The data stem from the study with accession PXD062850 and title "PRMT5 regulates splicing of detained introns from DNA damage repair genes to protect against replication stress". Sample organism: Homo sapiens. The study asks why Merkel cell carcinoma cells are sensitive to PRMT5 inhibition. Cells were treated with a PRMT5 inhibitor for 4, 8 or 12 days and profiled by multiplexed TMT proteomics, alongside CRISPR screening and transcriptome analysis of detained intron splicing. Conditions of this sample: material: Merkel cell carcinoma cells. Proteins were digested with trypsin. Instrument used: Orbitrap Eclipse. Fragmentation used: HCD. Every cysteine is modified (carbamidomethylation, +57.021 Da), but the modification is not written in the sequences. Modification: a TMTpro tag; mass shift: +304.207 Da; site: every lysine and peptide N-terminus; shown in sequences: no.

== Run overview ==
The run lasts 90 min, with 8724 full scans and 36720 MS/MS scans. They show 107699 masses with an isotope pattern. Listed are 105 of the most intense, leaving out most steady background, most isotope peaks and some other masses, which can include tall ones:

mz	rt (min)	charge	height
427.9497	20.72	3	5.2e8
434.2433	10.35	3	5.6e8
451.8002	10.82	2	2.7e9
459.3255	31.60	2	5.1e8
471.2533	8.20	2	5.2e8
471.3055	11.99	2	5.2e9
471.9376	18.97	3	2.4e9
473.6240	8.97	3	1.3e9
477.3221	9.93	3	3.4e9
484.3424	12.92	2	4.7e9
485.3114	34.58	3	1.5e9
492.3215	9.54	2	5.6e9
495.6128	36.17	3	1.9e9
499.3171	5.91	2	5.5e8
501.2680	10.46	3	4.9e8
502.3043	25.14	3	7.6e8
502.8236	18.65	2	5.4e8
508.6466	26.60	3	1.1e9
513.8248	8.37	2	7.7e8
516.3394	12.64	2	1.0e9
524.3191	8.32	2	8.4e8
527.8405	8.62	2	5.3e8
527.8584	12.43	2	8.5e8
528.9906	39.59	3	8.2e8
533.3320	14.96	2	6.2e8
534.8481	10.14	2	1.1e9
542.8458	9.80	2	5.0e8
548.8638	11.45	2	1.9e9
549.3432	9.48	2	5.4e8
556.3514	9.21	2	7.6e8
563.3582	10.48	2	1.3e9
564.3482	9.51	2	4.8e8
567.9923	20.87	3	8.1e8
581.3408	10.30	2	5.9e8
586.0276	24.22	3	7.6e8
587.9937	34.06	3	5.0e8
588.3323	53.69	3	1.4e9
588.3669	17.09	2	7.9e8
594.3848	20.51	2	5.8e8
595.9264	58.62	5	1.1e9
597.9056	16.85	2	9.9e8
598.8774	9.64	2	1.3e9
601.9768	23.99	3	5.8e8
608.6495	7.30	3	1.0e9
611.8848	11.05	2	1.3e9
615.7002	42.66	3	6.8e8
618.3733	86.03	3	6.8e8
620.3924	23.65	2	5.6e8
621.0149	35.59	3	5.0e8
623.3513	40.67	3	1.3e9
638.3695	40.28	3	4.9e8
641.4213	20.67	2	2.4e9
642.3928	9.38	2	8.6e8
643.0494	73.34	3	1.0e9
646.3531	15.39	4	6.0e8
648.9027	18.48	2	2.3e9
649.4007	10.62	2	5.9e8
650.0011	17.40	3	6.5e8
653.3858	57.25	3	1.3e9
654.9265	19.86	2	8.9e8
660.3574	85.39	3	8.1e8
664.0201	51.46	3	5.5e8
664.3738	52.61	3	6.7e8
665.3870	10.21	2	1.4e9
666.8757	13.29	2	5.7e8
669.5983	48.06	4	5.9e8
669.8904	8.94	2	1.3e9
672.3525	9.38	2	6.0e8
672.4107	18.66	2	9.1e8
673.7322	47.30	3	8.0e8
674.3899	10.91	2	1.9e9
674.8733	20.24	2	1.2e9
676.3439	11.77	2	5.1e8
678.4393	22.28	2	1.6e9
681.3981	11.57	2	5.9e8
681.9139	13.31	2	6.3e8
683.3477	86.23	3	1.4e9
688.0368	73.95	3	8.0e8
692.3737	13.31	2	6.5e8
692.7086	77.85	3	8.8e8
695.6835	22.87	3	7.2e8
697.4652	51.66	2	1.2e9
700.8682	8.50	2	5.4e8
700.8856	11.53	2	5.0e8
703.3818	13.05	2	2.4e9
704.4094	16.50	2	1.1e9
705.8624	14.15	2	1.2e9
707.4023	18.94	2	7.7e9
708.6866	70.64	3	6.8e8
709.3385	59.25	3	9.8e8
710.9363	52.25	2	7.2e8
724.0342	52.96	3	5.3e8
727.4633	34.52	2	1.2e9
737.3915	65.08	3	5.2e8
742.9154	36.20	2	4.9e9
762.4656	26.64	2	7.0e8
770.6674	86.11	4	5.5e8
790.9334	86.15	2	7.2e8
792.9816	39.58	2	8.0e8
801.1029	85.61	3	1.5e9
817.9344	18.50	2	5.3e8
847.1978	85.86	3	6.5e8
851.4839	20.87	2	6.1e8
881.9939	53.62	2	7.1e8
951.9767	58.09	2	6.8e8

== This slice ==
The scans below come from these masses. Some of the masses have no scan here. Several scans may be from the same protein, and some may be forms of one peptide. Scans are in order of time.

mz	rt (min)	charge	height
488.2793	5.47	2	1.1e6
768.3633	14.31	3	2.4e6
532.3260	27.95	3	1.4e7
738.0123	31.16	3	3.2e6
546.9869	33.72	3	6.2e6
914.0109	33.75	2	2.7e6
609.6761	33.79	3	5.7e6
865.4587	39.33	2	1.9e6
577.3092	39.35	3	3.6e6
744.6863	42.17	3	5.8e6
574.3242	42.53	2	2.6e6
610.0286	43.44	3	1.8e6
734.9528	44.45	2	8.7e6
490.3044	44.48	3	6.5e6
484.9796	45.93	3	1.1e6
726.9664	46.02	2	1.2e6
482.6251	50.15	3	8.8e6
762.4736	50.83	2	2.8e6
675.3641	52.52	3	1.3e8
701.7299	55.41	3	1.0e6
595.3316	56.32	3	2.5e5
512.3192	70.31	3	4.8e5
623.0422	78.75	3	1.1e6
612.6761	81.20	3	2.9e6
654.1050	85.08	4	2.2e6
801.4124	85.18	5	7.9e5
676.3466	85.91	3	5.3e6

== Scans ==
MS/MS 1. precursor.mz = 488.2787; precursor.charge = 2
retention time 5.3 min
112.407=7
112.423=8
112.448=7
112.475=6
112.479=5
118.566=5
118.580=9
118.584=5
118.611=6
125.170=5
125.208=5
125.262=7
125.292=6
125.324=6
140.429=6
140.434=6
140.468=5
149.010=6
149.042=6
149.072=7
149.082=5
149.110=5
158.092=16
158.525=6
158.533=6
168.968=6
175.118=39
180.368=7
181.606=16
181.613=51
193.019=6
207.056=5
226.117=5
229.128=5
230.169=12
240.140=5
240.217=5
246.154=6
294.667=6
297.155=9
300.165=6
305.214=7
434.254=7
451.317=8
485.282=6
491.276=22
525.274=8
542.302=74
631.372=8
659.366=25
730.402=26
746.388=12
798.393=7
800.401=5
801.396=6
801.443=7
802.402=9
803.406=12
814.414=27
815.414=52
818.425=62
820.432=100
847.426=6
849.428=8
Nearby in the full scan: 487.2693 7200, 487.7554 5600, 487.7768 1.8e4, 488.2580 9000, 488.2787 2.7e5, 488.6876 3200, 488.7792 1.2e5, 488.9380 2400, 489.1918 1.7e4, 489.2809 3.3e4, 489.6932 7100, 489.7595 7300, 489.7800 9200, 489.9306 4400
Sequence: EGPAAAR - 95%
Protein: Protein transport protein Sec16A (SEC16A, O15027)
Fragment matches:
  158.092 y1-NH3
  175.118 y1
  226.117 internal GPA
  229.128 y2-NH3
  246.154 y2
  297.155 internal GPAA
  300.165 y3-NH3
  305.214 intact tag
  434.254 b1
  485.282 y5
  491.276 b2
  525.274 y6-NH3
  542.302 y6
  631.372 a4
  659.366 b4
  730.402 b5
  801.443 b6

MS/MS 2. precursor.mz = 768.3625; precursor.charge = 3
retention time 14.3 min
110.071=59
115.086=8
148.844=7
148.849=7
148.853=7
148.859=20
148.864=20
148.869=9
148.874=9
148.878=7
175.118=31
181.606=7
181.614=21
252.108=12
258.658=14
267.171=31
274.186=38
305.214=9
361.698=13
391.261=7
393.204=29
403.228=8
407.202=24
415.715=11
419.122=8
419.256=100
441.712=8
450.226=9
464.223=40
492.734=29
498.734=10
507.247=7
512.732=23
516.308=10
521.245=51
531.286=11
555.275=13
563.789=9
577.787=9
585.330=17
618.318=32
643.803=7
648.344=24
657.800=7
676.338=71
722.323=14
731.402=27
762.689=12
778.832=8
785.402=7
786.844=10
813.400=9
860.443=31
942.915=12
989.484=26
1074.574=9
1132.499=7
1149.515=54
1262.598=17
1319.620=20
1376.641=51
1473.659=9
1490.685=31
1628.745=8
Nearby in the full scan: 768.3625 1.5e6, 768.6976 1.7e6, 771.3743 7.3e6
Sequence: NPCHNGGLCEEISQEVR - 99%
Protein: Lactadherin (MFGE8, Q08431)
Fragment matches:
  110.071 H immonium
  175.118 y1
  252.108 internal HN
  274.186 y2
  305.214 intact tag
  391.261 a1
  403.228 y3
  407.202 b4++
  419.122 internal CEE
  419.256 b1
  464.223 b5++
  492.734 b6++
  512.732 b7-NH3++
  516.308 b2
  521.245 b7++
  531.286 y4
  577.787 b8++
  618.318 y5
  648.344 a3
  657.800 b9++
  676.338 b3
  722.323 b10++
  731.402 y6
  762.689 prec-NH3+++
  785.402 a4
  786.844 b11++
  813.400 b4
  860.443 y7
  942.915 y16++
  989.484 y8
  1132.499 y9-NH3
  1149.515 y9
  1262.598 y10
  1319.620 y11
  1376.641 y12
  1473.659 y13-NH3
  1490.685 y13

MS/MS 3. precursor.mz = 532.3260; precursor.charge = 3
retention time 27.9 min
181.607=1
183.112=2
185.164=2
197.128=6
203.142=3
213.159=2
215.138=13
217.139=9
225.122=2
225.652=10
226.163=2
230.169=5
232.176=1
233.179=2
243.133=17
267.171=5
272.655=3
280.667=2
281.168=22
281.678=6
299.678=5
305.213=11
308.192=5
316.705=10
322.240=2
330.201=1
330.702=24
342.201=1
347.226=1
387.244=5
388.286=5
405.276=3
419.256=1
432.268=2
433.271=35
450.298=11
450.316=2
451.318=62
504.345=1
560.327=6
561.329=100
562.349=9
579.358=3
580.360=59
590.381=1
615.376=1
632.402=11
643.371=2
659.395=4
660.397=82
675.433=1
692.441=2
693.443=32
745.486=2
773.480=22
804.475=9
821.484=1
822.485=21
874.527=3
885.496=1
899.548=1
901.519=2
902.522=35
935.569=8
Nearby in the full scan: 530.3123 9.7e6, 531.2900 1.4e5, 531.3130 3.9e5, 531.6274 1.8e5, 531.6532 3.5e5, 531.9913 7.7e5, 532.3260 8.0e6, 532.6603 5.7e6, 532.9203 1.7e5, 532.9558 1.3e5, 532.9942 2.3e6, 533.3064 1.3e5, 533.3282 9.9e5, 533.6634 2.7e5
Sequence: QQVLELEK - 99%
Protein: Homeobox protein Hox-B4 (HOXB4, P17483) (or a close relative)
Fragment matches:
  185.164 internal VL-CO
  213.159 internal VL
  215.138 internal LE-CO
  225.122 internal LE-H2O
  226.163 y1++
  243.133 internal LE
  281.678 y2-H2O++
  305.213 intact tag
  342.201 internal VLE
  347.226 y3++
  405.276 a1
  433.271 b1
  451.318 y1
  561.329 b2
  562.349 y2-H2O
  580.360 y2
  632.402 a3
  643.371 b3-NH3
  660.397 b3
  675.433 y3-H2O
  693.443 y3
  745.486 a4
  773.480 b4
  804.475 y4-H2O
  822.485 y4
  874.527 a5
  885.496 b5-NH3
  902.522 b5
  935.569 y5

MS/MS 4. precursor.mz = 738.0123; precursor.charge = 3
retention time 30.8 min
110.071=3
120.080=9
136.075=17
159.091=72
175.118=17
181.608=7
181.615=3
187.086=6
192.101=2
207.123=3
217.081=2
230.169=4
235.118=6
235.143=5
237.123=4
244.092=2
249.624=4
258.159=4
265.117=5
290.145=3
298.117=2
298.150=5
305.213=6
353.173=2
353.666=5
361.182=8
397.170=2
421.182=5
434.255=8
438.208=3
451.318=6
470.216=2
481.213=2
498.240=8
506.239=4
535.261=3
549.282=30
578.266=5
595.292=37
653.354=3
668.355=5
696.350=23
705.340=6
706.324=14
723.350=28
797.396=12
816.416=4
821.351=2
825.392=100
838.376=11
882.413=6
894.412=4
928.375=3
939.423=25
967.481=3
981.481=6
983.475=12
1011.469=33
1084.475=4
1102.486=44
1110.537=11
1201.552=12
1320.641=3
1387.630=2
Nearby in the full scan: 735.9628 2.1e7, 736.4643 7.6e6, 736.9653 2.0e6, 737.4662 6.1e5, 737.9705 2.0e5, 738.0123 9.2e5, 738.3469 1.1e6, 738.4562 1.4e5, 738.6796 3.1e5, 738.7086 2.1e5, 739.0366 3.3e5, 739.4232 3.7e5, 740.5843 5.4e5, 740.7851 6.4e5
Sequence: EDFEWVYTDQPHADR - 99%
Protein: Sphingolipid delta(4)-desaturase DES1 (DEGS1, O15121)
Fragment matches:
  110.071 H immonium
  120.080 F immonium
  136.075 Y immonium
  159.091 W immonium
  175.118 y1
  207.123 internal PH-CO
  217.081 internal TD
  235.118 internal PH
  237.123 internal YT-CO
  244.092 internal DQ
  249.624 y4++
  265.117 internal YT
  290.145 y2
  298.150 y5++
  305.213 intact tag
  353.173 y6-H2O++
  353.666 y6-NH3++
  361.182 y3
  421.182 internal PHAD
  434.255 b1
  470.216 y8++
  481.213 y4-NH3
  498.240 y4
  549.282 b2
  578.266 y5-NH3
  595.292 y5
  668.355 a3
  696.350 b3
  705.340 y6-H2O
  706.324 y6-NH3
  723.350 y6
  797.396 a4
  821.351 y7-NH3
  825.392 b4
  838.376 y7
  939.423 y8
  983.475 a5
  1011.469 b5
  1084.475 y9-H2O
  1102.486 y9
  1110.537 b6
  1201.552 y10
  1387.630 y11

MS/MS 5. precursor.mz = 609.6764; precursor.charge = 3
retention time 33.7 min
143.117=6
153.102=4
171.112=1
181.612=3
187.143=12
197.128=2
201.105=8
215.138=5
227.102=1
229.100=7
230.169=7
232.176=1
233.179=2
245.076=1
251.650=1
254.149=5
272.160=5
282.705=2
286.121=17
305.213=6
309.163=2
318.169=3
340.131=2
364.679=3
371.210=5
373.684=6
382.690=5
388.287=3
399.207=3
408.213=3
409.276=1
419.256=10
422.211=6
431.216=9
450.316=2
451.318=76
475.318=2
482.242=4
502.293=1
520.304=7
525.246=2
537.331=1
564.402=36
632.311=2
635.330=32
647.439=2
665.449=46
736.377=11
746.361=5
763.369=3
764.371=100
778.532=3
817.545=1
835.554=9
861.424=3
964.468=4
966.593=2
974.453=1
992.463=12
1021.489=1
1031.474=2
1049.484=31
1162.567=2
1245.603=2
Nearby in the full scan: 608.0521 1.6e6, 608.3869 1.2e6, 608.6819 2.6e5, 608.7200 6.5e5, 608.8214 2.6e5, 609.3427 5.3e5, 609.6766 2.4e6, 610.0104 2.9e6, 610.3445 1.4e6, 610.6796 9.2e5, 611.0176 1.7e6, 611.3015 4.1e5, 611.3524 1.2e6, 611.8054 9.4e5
Sequence: NTDEPMGITLK - 99%
Protein: Peripheral plasma membrane protein CASK (CASK, O14936)
Fragment matches:
  143.117 internal GI-CO
  171.112 internal GI
  187.143 internal IT-CO
  197.128 internal IT-H2O
  201.105 internal PM-CO
  215.138 internal IT
  227.102 internal EP
  229.100 internal PM
  245.076 internal DE
  254.149 internal GIT-H2O
  272.160 internal GIT
  282.705 y2++
  286.121 internal PMG
  305.213 intact tag
  399.207 internal PMGI
  409.276 y5-H2O++
  419.256 b1
  451.318 y1
  502.293 b2-H2O
  520.304 b2
  564.402 y2
  635.330 b3
  647.439 y3-H2O
  665.449 y3
  736.377 a4
  746.361 b4-H2O
  764.371 b4
  778.532 y4
  817.545 y5-H2O
  835.554 y5
  861.424 b5
  964.468 a6
  966.593 y6
  974.453 b6-H2O
  992.463 b6
  1021.489 a7
  1031.474 b7-H2O
  1049.484 b7
  1162.567 b8
  1245.603 b9-H2O

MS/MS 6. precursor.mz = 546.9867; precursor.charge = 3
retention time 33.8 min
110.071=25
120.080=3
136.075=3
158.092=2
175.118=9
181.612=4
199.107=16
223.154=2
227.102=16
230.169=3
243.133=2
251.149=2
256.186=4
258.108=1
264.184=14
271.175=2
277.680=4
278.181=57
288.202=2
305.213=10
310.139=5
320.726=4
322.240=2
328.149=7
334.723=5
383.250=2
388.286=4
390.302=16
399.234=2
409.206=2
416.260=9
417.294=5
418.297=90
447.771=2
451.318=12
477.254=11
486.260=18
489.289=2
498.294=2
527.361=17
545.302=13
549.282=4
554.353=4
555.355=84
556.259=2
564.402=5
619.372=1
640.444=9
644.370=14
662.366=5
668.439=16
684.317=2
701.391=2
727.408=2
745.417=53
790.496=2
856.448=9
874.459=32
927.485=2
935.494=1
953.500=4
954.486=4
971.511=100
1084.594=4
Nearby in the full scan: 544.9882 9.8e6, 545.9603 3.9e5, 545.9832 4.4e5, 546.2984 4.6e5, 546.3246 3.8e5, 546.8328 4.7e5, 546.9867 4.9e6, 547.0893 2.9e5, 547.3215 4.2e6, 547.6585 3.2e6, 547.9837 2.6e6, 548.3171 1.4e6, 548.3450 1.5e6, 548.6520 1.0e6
Sequence: IHLPETVEQLR - 99%
Protein: Peripheral plasma membrane protein CASK (CASK, O14936)
Fragment matches:
  110.071 H immonium
  158.092 y1-NH3
  175.118 y1
  199.107 internal PE-CO
  223.154 internal HL-CO
  227.102 internal PE
  251.149 internal HL
  258.108 internal EQ
  271.175 y2-NH3
  278.181 b2++
  288.202 y2
  305.213 intact tag
  310.139 internal PET-H2O
  328.149 internal PET
  334.723 b3++
  383.250 b4++
  390.302 a1
  399.234 y3-NH3
  416.260 y3
  418.297 b1
  447.771 b5++
  477.254 y8-H2O++
  486.260 y8++
  489.289 b6-H2O++
  498.294 b6++
  527.361 a2
  545.302 y4
  555.355 b2
  556.259 internal PETVE
  640.444 a3
  644.370 y5
  668.439 b3
  684.317 internal PETVEQ
  727.408 y6-H2O
  745.417 y6
  856.448 y7-H2O
  874.459 y7
  953.500 y8-H2O
  954.486 y8-NH3
  971.511 y8
  1084.594 y9

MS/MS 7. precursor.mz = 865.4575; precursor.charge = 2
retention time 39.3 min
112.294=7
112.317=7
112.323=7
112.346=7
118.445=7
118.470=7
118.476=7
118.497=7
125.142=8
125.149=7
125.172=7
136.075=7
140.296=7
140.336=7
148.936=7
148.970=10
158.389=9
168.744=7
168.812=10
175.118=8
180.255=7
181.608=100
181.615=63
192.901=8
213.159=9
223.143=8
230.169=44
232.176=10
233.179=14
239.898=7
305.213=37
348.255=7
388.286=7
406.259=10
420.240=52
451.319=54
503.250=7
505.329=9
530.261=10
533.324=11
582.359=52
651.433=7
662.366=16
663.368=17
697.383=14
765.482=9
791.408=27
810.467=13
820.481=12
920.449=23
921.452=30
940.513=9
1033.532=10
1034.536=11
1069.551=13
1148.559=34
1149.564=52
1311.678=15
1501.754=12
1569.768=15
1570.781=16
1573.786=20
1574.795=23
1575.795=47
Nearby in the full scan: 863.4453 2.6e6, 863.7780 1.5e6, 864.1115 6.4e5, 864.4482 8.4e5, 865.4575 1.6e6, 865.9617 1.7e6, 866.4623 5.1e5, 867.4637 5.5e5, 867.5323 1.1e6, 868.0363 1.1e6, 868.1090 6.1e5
Sequence: DLEEELDMK - 99%
Protein: Unconventional myosin-Vc (MYO5C, Q9NQX4)
Fragment matches:
  305.213 intact tag
  420.240 b1
  451.319 y1
  505.329 a2
  533.324 b2
  582.359 y2
  662.366 b3
  697.383 y3
  791.408 b4
  810.467 y4
  920.449 b5
  1033.532 b6
  1034.536 b6 isotope
  1148.559 b7

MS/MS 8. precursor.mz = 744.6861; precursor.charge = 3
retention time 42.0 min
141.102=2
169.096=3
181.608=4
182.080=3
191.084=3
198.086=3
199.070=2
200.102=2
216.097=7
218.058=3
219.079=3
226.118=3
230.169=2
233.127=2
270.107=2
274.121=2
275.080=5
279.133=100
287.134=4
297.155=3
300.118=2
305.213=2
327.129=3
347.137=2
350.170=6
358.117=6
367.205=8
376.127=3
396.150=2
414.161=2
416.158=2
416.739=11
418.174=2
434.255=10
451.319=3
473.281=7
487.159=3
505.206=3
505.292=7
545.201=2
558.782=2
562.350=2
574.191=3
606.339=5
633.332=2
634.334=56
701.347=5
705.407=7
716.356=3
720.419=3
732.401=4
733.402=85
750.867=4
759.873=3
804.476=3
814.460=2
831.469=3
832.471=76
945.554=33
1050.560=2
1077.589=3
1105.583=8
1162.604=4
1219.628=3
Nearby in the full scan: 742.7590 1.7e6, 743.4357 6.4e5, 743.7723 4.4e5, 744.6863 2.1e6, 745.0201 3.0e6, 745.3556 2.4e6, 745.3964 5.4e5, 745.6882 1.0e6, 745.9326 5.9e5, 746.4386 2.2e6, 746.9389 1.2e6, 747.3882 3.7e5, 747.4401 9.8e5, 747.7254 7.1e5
Sequence: EAEVVLCGGTESMSQAPY - 99%
Protein: 3-ketoacyl-CoA thiolase, mitochondrial (ACAA2, P42765)
Fragment matches:
  141.102 internal AP-CO
  169.096 internal AP
  182.080 y1
  191.084 internal SM-CO
  198.086 internal SQ-H2O
  200.102 internal QA
  216.097 internal SQ
  218.058 internal CG
  219.079 internal SM
  274.121 internal LC
  275.080 internal CGG
  279.133 y2
  287.134 internal SQA
  297.155 internal QAP
  305.213 intact tag
  347.137 internal MSQ
  350.170 y3
  376.127 internal CGGT
  418.174 internal MSQA
  434.255 b1
  505.292 b2
  606.339 a3
  634.334 b3
  705.407 a4
  733.402 b4
  804.476 a5
  814.460 b5-H2O
  832.471 b5
  945.554 b6
  1077.589 a7
  1105.583 b7
  1162.604 b8
  1219.628 b9

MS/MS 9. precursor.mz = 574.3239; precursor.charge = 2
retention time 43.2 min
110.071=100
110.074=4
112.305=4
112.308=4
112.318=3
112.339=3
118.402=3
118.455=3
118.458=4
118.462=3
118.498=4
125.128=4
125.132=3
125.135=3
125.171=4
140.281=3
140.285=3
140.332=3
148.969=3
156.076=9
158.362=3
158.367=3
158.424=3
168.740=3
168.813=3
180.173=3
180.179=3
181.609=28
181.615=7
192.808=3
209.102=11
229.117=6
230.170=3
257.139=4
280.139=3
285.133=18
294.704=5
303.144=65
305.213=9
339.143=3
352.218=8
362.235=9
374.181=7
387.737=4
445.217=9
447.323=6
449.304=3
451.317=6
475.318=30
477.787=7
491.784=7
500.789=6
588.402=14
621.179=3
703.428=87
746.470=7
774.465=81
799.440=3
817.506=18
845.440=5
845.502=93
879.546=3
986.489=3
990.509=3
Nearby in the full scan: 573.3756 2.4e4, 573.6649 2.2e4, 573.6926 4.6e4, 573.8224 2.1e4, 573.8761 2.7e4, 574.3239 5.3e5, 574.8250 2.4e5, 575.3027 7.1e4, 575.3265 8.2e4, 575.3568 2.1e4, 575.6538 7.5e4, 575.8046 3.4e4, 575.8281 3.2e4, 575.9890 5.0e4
Sequence: GLLDAAHF - 99%
Protein: Protein transport protein Sec16A (SEC16A, O15027)
Fragment matches:
  110.071 H immonium
  209.102 internal AH
  229.117 internal LD
  280.139 internal AAH
  285.133 y2-H2O
  303.144 y2
  305.213 intact tag
  362.235 b1
  374.181 y3
  445.217 y4
  447.323 a2
  475.318 b2
  491.784 b7++
  588.402 b3
  703.428 b4
  746.470 a5
  774.465 b5
  817.506 a6
  845.502 b6

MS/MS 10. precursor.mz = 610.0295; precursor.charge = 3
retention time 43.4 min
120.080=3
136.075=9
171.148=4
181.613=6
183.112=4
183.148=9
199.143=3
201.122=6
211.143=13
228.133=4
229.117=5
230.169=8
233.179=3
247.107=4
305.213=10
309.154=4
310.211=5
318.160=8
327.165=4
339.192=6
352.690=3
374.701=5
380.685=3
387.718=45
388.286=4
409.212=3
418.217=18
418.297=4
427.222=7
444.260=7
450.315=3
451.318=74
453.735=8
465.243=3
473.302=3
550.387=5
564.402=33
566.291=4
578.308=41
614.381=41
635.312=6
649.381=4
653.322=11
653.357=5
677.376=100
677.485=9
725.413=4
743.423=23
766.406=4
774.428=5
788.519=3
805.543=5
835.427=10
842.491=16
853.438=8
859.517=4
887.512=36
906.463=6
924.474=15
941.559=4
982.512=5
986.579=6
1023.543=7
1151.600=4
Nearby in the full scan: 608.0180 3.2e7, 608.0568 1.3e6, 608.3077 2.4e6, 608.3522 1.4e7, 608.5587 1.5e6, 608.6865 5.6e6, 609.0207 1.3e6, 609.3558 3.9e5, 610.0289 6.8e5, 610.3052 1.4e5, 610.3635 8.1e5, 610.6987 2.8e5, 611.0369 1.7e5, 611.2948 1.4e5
Sequence: CTSLSAVQIIK - 99%
Protein: Unconventional myosin-Vc (MYO5C, Q9NQX4)
Fragment matches:
  305.213 intact tag
  451.318 y1
  465.243 b1
  564.402 y2
  566.291 b2
  635.312 b3-H2O
  653.322 b3
  677.485 y3
  766.406 b4
  788.519 y4-NH3
  805.543 y4
  835.427 b5-H2O
  853.438 b5
  906.463 b6-H2O
  924.474 b6
  1023.543 b7
  1151.600 b8

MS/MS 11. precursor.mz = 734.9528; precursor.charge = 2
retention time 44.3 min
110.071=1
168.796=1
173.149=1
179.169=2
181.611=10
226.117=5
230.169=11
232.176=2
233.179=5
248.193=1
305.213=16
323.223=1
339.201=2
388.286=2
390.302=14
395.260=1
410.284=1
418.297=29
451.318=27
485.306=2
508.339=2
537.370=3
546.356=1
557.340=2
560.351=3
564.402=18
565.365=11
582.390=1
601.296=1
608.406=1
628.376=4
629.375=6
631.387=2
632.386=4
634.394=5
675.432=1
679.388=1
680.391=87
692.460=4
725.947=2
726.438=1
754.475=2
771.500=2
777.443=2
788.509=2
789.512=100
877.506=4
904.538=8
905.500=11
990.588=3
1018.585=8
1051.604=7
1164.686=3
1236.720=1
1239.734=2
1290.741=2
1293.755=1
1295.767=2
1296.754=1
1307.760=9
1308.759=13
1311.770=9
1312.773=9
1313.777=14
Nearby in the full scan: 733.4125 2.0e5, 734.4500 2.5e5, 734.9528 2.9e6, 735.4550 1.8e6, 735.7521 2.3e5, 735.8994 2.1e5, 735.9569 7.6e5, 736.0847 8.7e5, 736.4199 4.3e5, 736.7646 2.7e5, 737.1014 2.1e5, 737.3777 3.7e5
Sequence: LFDPQLK - 99%
Protein: Protein transport protein Sec16A (SEC16A, O15027)
Fragment matches:
  226.117 internal PQ
  305.213 intact tag
  339.201 internal PQL
  390.302 a1
  395.260 y4++
  418.297 b1
  451.318 y1
  537.370 a2
  564.402 y2
  565.365 b2
  675.432 y3-NH3
  680.391 b3
  692.460 y3
  725.947 prec-H2O++
  726.438 prec-NH3++
  771.500 y4-H2O
  777.443 b4
  789.512 y4
  877.506 a5
  904.538 y5
  905.500 b5
  990.588 a6
  1018.585 b6
  1051.604 y6

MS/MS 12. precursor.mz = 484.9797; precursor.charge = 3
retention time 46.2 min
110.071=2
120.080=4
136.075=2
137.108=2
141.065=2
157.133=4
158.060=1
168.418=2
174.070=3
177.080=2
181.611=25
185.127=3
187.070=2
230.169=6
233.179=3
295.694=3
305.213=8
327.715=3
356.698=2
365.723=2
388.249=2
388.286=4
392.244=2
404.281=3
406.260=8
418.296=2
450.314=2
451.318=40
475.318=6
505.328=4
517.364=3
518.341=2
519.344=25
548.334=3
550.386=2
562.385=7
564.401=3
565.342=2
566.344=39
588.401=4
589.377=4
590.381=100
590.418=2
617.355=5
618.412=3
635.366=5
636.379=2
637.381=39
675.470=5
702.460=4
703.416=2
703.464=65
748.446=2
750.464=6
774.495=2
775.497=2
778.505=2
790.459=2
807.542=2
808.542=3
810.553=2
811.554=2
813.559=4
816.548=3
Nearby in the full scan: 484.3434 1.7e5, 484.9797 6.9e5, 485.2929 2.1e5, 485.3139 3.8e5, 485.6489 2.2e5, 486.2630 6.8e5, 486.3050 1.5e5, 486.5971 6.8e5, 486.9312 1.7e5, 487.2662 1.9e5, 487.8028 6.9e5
Sequence: TLAILADK - 99%
Protein: Inositol polyphosphate-4-phosphatase type I A (INPP4A, Q96PE3)
Fragment matches:
  157.133 internal LA-CO
  185.127 internal LA
  187.070 internal AD
  305.213 intact tag
  406.260 b1
  451.318 y1
  519.344 b2
  548.334 y2-H2O
  562.385 a3
  566.344 y2
  590.381 b3
  637.381 y3
  675.470 a4
  703.464 b4
  750.464 y4
  816.548 b5

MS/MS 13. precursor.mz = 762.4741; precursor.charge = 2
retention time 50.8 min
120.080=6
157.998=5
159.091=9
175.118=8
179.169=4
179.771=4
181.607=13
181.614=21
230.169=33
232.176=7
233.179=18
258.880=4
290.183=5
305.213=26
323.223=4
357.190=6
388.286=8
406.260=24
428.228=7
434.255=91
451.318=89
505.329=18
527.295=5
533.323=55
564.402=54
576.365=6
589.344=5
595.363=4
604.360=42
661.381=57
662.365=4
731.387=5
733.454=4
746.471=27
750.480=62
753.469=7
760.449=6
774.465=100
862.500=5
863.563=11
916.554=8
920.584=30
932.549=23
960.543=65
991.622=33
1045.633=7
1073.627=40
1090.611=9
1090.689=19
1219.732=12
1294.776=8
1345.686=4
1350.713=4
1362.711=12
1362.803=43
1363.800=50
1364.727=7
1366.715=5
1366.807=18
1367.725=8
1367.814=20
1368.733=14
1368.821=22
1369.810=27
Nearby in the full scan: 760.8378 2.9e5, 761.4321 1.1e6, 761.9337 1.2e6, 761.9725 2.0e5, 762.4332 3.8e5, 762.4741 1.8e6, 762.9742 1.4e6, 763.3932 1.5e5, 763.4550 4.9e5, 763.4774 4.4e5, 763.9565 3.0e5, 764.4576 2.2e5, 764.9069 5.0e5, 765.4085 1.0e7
Sequence: EVAGLWIK - 99%
Protein: Ganglioside GM2 activator (GM2A, P17900)
Fragment matches:
  159.091 W immonium
  305.213 intact tag
  357.190 internal GLW
  406.260 a1
  428.228 internal AGLW
  434.255 b1
  451.318 y1
  505.329 a2
  533.323 b2
  564.402 y2
  576.365 a3
  604.360 b3
  661.381 b4
  733.454 y3-NH3
  746.471 a5
  750.480 y3
  753.469 prec-H2O++
  774.465 b5
  863.563 y4
  920.584 y5
  932.549 a6
  960.543 b6
  991.622 y6
  1045.633 a7
  1073.627 b7
  1090.689 y7

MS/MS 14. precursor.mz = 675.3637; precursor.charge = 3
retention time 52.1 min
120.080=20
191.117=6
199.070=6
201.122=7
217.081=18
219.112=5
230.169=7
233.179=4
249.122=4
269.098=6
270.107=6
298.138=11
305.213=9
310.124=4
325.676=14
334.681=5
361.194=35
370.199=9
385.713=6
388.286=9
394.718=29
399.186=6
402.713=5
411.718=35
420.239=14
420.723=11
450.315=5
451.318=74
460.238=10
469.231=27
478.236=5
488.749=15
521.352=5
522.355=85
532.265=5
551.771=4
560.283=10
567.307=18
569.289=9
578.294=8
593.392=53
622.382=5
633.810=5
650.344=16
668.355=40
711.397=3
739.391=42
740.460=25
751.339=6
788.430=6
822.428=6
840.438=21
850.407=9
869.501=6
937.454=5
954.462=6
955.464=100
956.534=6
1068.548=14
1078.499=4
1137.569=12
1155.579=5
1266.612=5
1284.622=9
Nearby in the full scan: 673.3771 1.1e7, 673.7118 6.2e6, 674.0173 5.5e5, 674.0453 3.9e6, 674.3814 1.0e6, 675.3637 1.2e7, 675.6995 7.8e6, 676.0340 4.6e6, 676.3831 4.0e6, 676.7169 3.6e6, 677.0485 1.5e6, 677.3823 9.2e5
Sequence: DFTATDLSEFAAK - 99%
Protein: 3-ketoacyl-CoA thiolase, mitochondrial (ACAA2, P42765)
Fragment matches:
  120.080 F immonium
  191.117 internal FA-CO
  199.070 internal TD-H2O
  201.122 internal LS
  217.081 internal TD
  219.112 internal FA
  249.122 internal FT
  305.213 intact tag
  420.239 b1
  451.318 y1
  522.355 y2
  567.307 b2
  593.392 y3
  650.344 b3-H2O
  668.355 b3
  711.397 a4
  739.391 b4
  740.460 y4
  822.428 b5-H2O
  840.438 b5
  869.501 y5
  937.454 b6-H2O
  955.464 b6
  956.534 y6
  1068.548 b7
  1137.569 b8-H2O
  1155.579 b8
  1266.612 b9-H2O
  1284.622 b9

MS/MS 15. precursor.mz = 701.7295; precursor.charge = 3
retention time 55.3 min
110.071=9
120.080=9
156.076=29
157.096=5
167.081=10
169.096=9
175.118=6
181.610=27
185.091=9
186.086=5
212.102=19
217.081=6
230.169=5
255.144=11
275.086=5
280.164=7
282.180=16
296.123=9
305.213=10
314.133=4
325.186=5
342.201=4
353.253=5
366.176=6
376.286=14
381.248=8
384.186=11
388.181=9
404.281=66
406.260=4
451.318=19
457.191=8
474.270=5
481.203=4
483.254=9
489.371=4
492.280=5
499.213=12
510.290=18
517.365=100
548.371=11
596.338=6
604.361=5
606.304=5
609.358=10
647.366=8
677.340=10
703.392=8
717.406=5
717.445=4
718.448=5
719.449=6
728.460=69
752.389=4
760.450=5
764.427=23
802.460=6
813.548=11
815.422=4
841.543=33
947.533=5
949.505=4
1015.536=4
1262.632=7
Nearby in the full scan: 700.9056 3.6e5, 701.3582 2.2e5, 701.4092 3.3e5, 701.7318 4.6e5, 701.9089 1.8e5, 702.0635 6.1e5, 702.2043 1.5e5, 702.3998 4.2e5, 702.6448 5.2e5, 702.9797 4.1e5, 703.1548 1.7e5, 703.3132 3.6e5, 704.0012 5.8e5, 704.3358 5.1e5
Sequence: VIPNLPSEGQPALVEVH - 99%
Protein: Protein transport protein Sec16A (SEC16A, O15027)
Fragment matches:
  110.071 H immonium
  156.076 y1
  157.096 internal PS-CO
  167.081 internal PS-H2O
  169.096 internal PA
  185.091 internal PS
  186.086 internal GQ
  212.102 internal PN
  217.081 internal SE
  255.144 y2
  282.180 internal PAL
  296.123 internal PSE-H2O
  305.213 intact tag
  314.133 internal PSE
  325.186 y6-H2O++
  342.201 internal LVE
  366.176 y3-H2O
  376.286 a1
  381.248 internal PALV
  384.186 y3
  404.281 b1
  483.254 y4
  489.371 a2
  499.213 internal PSEGQ
  510.290 internal PALVE
  517.365 b2
  596.338 y5
  609.358 internal PALVEV
  728.460 b4
  764.427 y7
  813.548 a5
  841.543 b5
  949.505 y9
  1262.632 y12

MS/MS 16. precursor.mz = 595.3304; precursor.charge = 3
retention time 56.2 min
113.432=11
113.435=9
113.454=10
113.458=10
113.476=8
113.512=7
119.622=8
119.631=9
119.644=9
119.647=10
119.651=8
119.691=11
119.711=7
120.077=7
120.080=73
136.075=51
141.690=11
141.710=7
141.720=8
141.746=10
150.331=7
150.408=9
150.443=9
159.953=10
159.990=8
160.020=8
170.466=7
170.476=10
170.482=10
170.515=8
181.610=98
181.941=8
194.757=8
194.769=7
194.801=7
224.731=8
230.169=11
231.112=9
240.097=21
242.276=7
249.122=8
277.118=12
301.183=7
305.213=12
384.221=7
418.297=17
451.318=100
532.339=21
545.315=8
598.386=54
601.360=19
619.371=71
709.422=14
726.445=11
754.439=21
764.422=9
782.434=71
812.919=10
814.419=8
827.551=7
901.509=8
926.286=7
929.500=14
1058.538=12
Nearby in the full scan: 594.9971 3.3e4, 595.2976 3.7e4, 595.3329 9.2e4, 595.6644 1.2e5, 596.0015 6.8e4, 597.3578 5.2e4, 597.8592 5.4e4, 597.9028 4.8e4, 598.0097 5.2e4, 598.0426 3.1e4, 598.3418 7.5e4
Sequence: LNSYFEQFK - 99%
Protein: Inositol polyphosphate-4-phosphatase type I A (INPP4A, Q96PE3)
Fragment matches:
  120.080 F immonium
  136.075 Y immonium
  249.122 internal FE-CO
  277.118 internal FE
  305.213 intact tag
  418.297 b1
  451.318 y1
  532.339 b2
  598.386 y2
  601.360 b3-H2O
  619.371 b3
  709.422 y3-NH3
  726.445 y3
  754.439 a4
  764.422 b4-H2O
  782.434 b4
  901.509 a5
  929.500 b5
  1058.538 b6

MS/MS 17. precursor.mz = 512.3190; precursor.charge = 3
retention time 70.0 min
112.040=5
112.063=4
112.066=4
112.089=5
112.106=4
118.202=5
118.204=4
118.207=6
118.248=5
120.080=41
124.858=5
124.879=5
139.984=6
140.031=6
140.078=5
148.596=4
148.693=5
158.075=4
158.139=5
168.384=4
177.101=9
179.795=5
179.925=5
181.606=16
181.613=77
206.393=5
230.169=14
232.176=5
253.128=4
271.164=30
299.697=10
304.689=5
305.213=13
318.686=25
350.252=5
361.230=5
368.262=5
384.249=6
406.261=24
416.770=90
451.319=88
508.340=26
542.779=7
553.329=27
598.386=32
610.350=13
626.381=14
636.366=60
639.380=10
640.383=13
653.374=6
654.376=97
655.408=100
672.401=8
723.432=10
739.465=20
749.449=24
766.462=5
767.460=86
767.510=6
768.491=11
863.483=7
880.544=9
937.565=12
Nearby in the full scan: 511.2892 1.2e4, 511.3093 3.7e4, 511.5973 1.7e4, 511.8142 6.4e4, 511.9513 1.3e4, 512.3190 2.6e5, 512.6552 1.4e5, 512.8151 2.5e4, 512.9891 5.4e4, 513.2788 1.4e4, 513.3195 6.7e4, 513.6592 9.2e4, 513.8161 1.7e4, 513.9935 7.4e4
Sequence: TFTLLGFK - 99%
Protein: Unconventional myosin-Vc (MYO5C, Q9NQX4)
Fragment matches:
  120.080 F immonium
  299.697 y2++
  305.213 intact tag
  406.261 b1
  451.319 y1
  553.329 b2
  598.386 y2
  626.381 a3
  636.366 b3-H2O
  654.376 b3
  655.408 y3
  739.465 a4
  749.449 b4-H2O
  767.460 b4
  768.491 y4
  880.544 b5
  937.565 b6

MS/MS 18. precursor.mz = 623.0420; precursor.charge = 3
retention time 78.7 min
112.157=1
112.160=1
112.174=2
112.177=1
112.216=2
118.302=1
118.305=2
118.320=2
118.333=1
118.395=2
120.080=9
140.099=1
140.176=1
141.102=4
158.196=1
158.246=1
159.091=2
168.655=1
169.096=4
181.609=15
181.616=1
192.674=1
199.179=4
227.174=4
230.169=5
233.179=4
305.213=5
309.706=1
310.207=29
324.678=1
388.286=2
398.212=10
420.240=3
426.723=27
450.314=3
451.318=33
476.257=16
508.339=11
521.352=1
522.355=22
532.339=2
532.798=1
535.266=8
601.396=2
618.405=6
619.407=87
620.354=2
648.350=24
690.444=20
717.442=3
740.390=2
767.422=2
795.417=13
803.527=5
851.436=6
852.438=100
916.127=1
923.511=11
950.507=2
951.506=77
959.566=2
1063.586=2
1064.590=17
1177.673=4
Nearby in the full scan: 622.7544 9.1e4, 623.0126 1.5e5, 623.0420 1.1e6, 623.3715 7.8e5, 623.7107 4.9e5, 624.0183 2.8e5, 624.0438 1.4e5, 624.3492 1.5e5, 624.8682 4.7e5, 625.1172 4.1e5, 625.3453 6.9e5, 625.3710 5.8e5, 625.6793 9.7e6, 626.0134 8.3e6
Sequence: DDLFGVILAPAK - 99%
Protein: Solute carrier family 12 member 9 (SLC12A9, Q9BXP2)
Fragment matches:
  120.080 F immonium
  141.102 internal AP-CO
  169.096 internal AP
  199.179 internal IL-CO
  227.174 internal IL
  305.213 intact tag
  310.207 y3++
  420.240 b1
  451.318 y1
  508.339 y7++
  522.355 y2
  535.266 b2
  601.396 y3-H2O
  619.407 y3
  620.354 a3
  648.350 b3
  690.444 y4
  767.422 a4
  795.417 b4
  803.527 y5
  852.438 b5
  923.511 a6
  951.506 b6
  1064.590 b7
  1177.673 b8

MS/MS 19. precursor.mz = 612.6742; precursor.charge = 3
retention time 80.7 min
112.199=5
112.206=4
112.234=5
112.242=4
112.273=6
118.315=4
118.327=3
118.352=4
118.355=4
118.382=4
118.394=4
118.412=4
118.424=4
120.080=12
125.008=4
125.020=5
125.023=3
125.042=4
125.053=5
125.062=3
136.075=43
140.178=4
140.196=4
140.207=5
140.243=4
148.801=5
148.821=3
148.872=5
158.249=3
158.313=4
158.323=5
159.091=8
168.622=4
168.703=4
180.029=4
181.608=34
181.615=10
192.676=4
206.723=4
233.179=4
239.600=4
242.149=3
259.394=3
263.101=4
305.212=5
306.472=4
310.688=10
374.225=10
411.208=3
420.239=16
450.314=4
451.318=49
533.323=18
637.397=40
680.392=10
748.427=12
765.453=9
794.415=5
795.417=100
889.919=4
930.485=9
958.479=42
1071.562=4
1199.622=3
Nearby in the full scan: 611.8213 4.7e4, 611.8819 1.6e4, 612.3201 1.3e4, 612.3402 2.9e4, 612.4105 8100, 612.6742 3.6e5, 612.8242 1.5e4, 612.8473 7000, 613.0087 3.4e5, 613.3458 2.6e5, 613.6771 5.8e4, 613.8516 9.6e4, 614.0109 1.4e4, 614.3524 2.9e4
Sequence: DIFDYIQWK - 99%
Protein: DNA polymerase beta (POLB, P06746)
Fragment matches:
  120.080 F immonium
  136.075 Y immonium
  159.091 W immonium
  242.149 internal IQ
  263.101 internal FD
  305.212 intact tag
  310.688 y2-NH3++
  420.239 b1
  451.318 y1
  533.323 b2
  637.397 y2
  680.392 b3
  748.427 y3-NH3
  765.453 y3
  795.417 b4
  930.485 a5
  958.479 b5
  1071.562 b6
  1199.622 b7

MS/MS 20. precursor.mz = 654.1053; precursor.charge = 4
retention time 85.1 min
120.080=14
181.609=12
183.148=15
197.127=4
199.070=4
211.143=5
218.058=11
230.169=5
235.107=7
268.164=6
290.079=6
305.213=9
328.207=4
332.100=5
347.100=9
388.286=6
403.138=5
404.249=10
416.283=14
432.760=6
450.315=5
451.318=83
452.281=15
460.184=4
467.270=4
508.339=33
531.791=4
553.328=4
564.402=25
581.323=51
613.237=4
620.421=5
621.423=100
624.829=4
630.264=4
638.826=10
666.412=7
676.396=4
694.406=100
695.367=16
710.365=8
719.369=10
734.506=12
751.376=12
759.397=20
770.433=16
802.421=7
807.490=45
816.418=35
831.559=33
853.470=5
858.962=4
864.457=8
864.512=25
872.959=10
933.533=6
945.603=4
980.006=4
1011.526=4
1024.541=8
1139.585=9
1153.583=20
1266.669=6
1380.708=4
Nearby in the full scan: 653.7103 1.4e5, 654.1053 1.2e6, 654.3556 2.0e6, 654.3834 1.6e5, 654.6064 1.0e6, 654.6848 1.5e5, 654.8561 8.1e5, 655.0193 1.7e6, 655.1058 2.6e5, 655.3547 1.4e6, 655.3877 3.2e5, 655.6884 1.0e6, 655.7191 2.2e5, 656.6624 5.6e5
Sequence: FELLGCELNGCANPLGLK - 99%
Protein: Lactadherin (MFGE8, Q08431)
Fragment matches:
  120.080 F immonium
  183.148 internal PL-CO
  211.143 internal PL
  218.058 internal GC
  268.164 internal PLG
  290.079 internal CE
  305.213 intact tag
  332.100 internal NGC
  347.100 internal GCE
  403.138 internal NGCA
  416.283 y5++
  451.318 y1
  452.281 b1
  460.184 internal LGCE
  553.328 a2
  564.402 y2
  581.323 b2
  621.423 y3
  666.412 a3
  676.396 b3-H2O
  694.406 b3
  734.506 y4
  807.490 b4
  831.559 y5
  864.512 b5
  945.603 y6
  1024.541 b6
  1153.583 b7
  1266.669 b8
  1380.708 b9

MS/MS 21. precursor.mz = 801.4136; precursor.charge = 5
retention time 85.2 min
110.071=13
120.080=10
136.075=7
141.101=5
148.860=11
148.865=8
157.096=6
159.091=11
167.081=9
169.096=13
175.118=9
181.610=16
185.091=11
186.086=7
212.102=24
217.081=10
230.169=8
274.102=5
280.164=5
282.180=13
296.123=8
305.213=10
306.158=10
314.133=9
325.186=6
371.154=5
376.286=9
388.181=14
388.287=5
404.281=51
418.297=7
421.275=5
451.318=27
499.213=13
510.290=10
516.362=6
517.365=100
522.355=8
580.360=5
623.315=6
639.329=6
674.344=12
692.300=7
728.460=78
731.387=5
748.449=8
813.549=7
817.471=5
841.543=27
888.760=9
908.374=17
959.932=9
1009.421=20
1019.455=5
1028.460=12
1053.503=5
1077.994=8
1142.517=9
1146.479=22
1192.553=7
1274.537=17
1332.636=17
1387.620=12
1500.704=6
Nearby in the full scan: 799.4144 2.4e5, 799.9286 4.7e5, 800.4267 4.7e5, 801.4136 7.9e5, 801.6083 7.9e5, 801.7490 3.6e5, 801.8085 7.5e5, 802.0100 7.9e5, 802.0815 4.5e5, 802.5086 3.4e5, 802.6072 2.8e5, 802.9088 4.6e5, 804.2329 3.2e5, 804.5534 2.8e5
Relative to scan 15, this peptide measures about 1899.86 Da heavier. The peaks in common include that scan's b1, b2, b4 and b5.
Sequence: VIPNLPSEGQPALVEVHSMEALLQHTSEQEEMR - 90%
Protein: Protein transport protein Sec16A (SEC16A, O15027)
Fragment matches:
  110.071 H immonium
  141.101 internal PA-CO
  157.096 internal PS-CO
  167.081 internal PS-H2O
  169.096 internal PA
  175.118 y1
  185.091 internal PS
  186.086 internal GQ
  212.102 internal PN
  217.081 internal SE
  274.102 internal SEG
  282.180 internal PAL
  296.123 internal PSE-H2O
  305.213 intact tag
  306.158 y2
  314.133 internal PSE
  325.186 internal IPN
  371.154 internal PSEG
  376.286 a1
  404.281 b1
  499.213 internal PSEGQ
  510.290 internal PALVE
  517.365 b2
  692.300 y5
  728.460 b4
  813.549 a5
  841.543 b5
  888.760 y23+++
  908.374 y7
  959.932 y16++
  1009.421 y8
  1019.455 y17-H2O++
  1028.460 y17++
  1077.994 y18++
  1142.517 y19++
  1146.479 y9
  1274.537 y10
  1332.636 y23++
  1387.620 y11
  1500.704 y12

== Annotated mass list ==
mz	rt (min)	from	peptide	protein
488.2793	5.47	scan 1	EGPAAAR	SEC16A
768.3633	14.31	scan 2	NPCHNGGLCEEISQEVR	MFGE8
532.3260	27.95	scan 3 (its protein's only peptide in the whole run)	QQVLELEK	HOXB4 (or a close relative) (rests on one peptide)
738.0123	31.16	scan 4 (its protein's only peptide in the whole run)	EDFEWVYTDQPHADR	DEGS1 (rests on one peptide)
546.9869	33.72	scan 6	IHLPETVEQLR	CASK
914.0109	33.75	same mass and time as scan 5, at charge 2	NTDEPMGITLK	CASK
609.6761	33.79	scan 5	NTDEPMGITLK	CASK
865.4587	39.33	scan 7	DLEEELDMK	MYO5C
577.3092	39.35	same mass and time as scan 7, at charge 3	DLEEELDMK	MYO5C
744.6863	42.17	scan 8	EAEVVLCGGTESMSQAPY	ACAA2
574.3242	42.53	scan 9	GLLDAAHF	SEC16A
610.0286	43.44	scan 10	CTSLSAVQIIK	MYO5C
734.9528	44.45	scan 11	LFDPQLK	SEC16A
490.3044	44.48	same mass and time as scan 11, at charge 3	LFDPQLK	SEC16A
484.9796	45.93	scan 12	TLAILADK	INPP4A
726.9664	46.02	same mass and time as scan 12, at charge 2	TLAILADK	INPP4A
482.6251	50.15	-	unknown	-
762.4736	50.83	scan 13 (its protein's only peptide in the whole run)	EVAGLWIK	GM2A (rests on one peptide)
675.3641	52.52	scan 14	DFTATDLSEFAAK	ACAA2
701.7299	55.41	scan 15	VIPNLPSEGQPALVEVH	SEC16A
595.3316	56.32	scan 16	LNSYFEQFK	INPP4A
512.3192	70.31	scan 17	TFTLLGFK	MYO5C
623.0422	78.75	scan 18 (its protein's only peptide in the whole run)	DDLFGVILAPAK	SLC12A9 (rests on one peptide)
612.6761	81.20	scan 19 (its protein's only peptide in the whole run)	DIFDYIQWK	POLB (rests on one peptide)
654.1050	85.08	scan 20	FELLGCELNGCANPLGLK	MFGE8
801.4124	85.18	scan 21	VIPNLPSEGQPALVEVHSMEALLQHTSEQEEMR	SEC16A
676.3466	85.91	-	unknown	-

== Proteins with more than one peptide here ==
- Scans 1, 9, 11, 15 and 21: 5 peptides of Protein transport protein Sec16A (SEC16A, O15027). These scans cover residues 1463-1495, 1734-1741, 1857-1863 and 2246-2252 of its 2357 residues.
- Scans 2 and 20: 2 peptides of Lactadherin (MFGE8, Q08431). These scans cover residues 30-46 and 220-237 of its 387 residues.
- Scans 5 and 6: 2 peptides of Peripheral plasma membrane protein CASK (CASK, O14936). These scans cover residues 286-296 and 496-506 of its 926 residues.
- Scans 7, 10 and 17: 3 peptides of Unconventional myosin-Vc (MYO5C, Q9NQX4). These scans cover residues 309-316, 1319-1327 and 1658-1668 of its 1742 residues.
- Scans 8 and 14: 2 peptides of 3-ketoacyl-CoA thiolase, mitochondrial (ACAA2, P42765). These scans cover residues 26-38 and 110-127 of its 397 residues.
- Scans 12 and 16: 2 peptides of Inositol polyphosphate-4-phosphatase type I A (INPP4A, Q96PE3). These scans cover residues 447-454 and 830-838 of its 977 residues.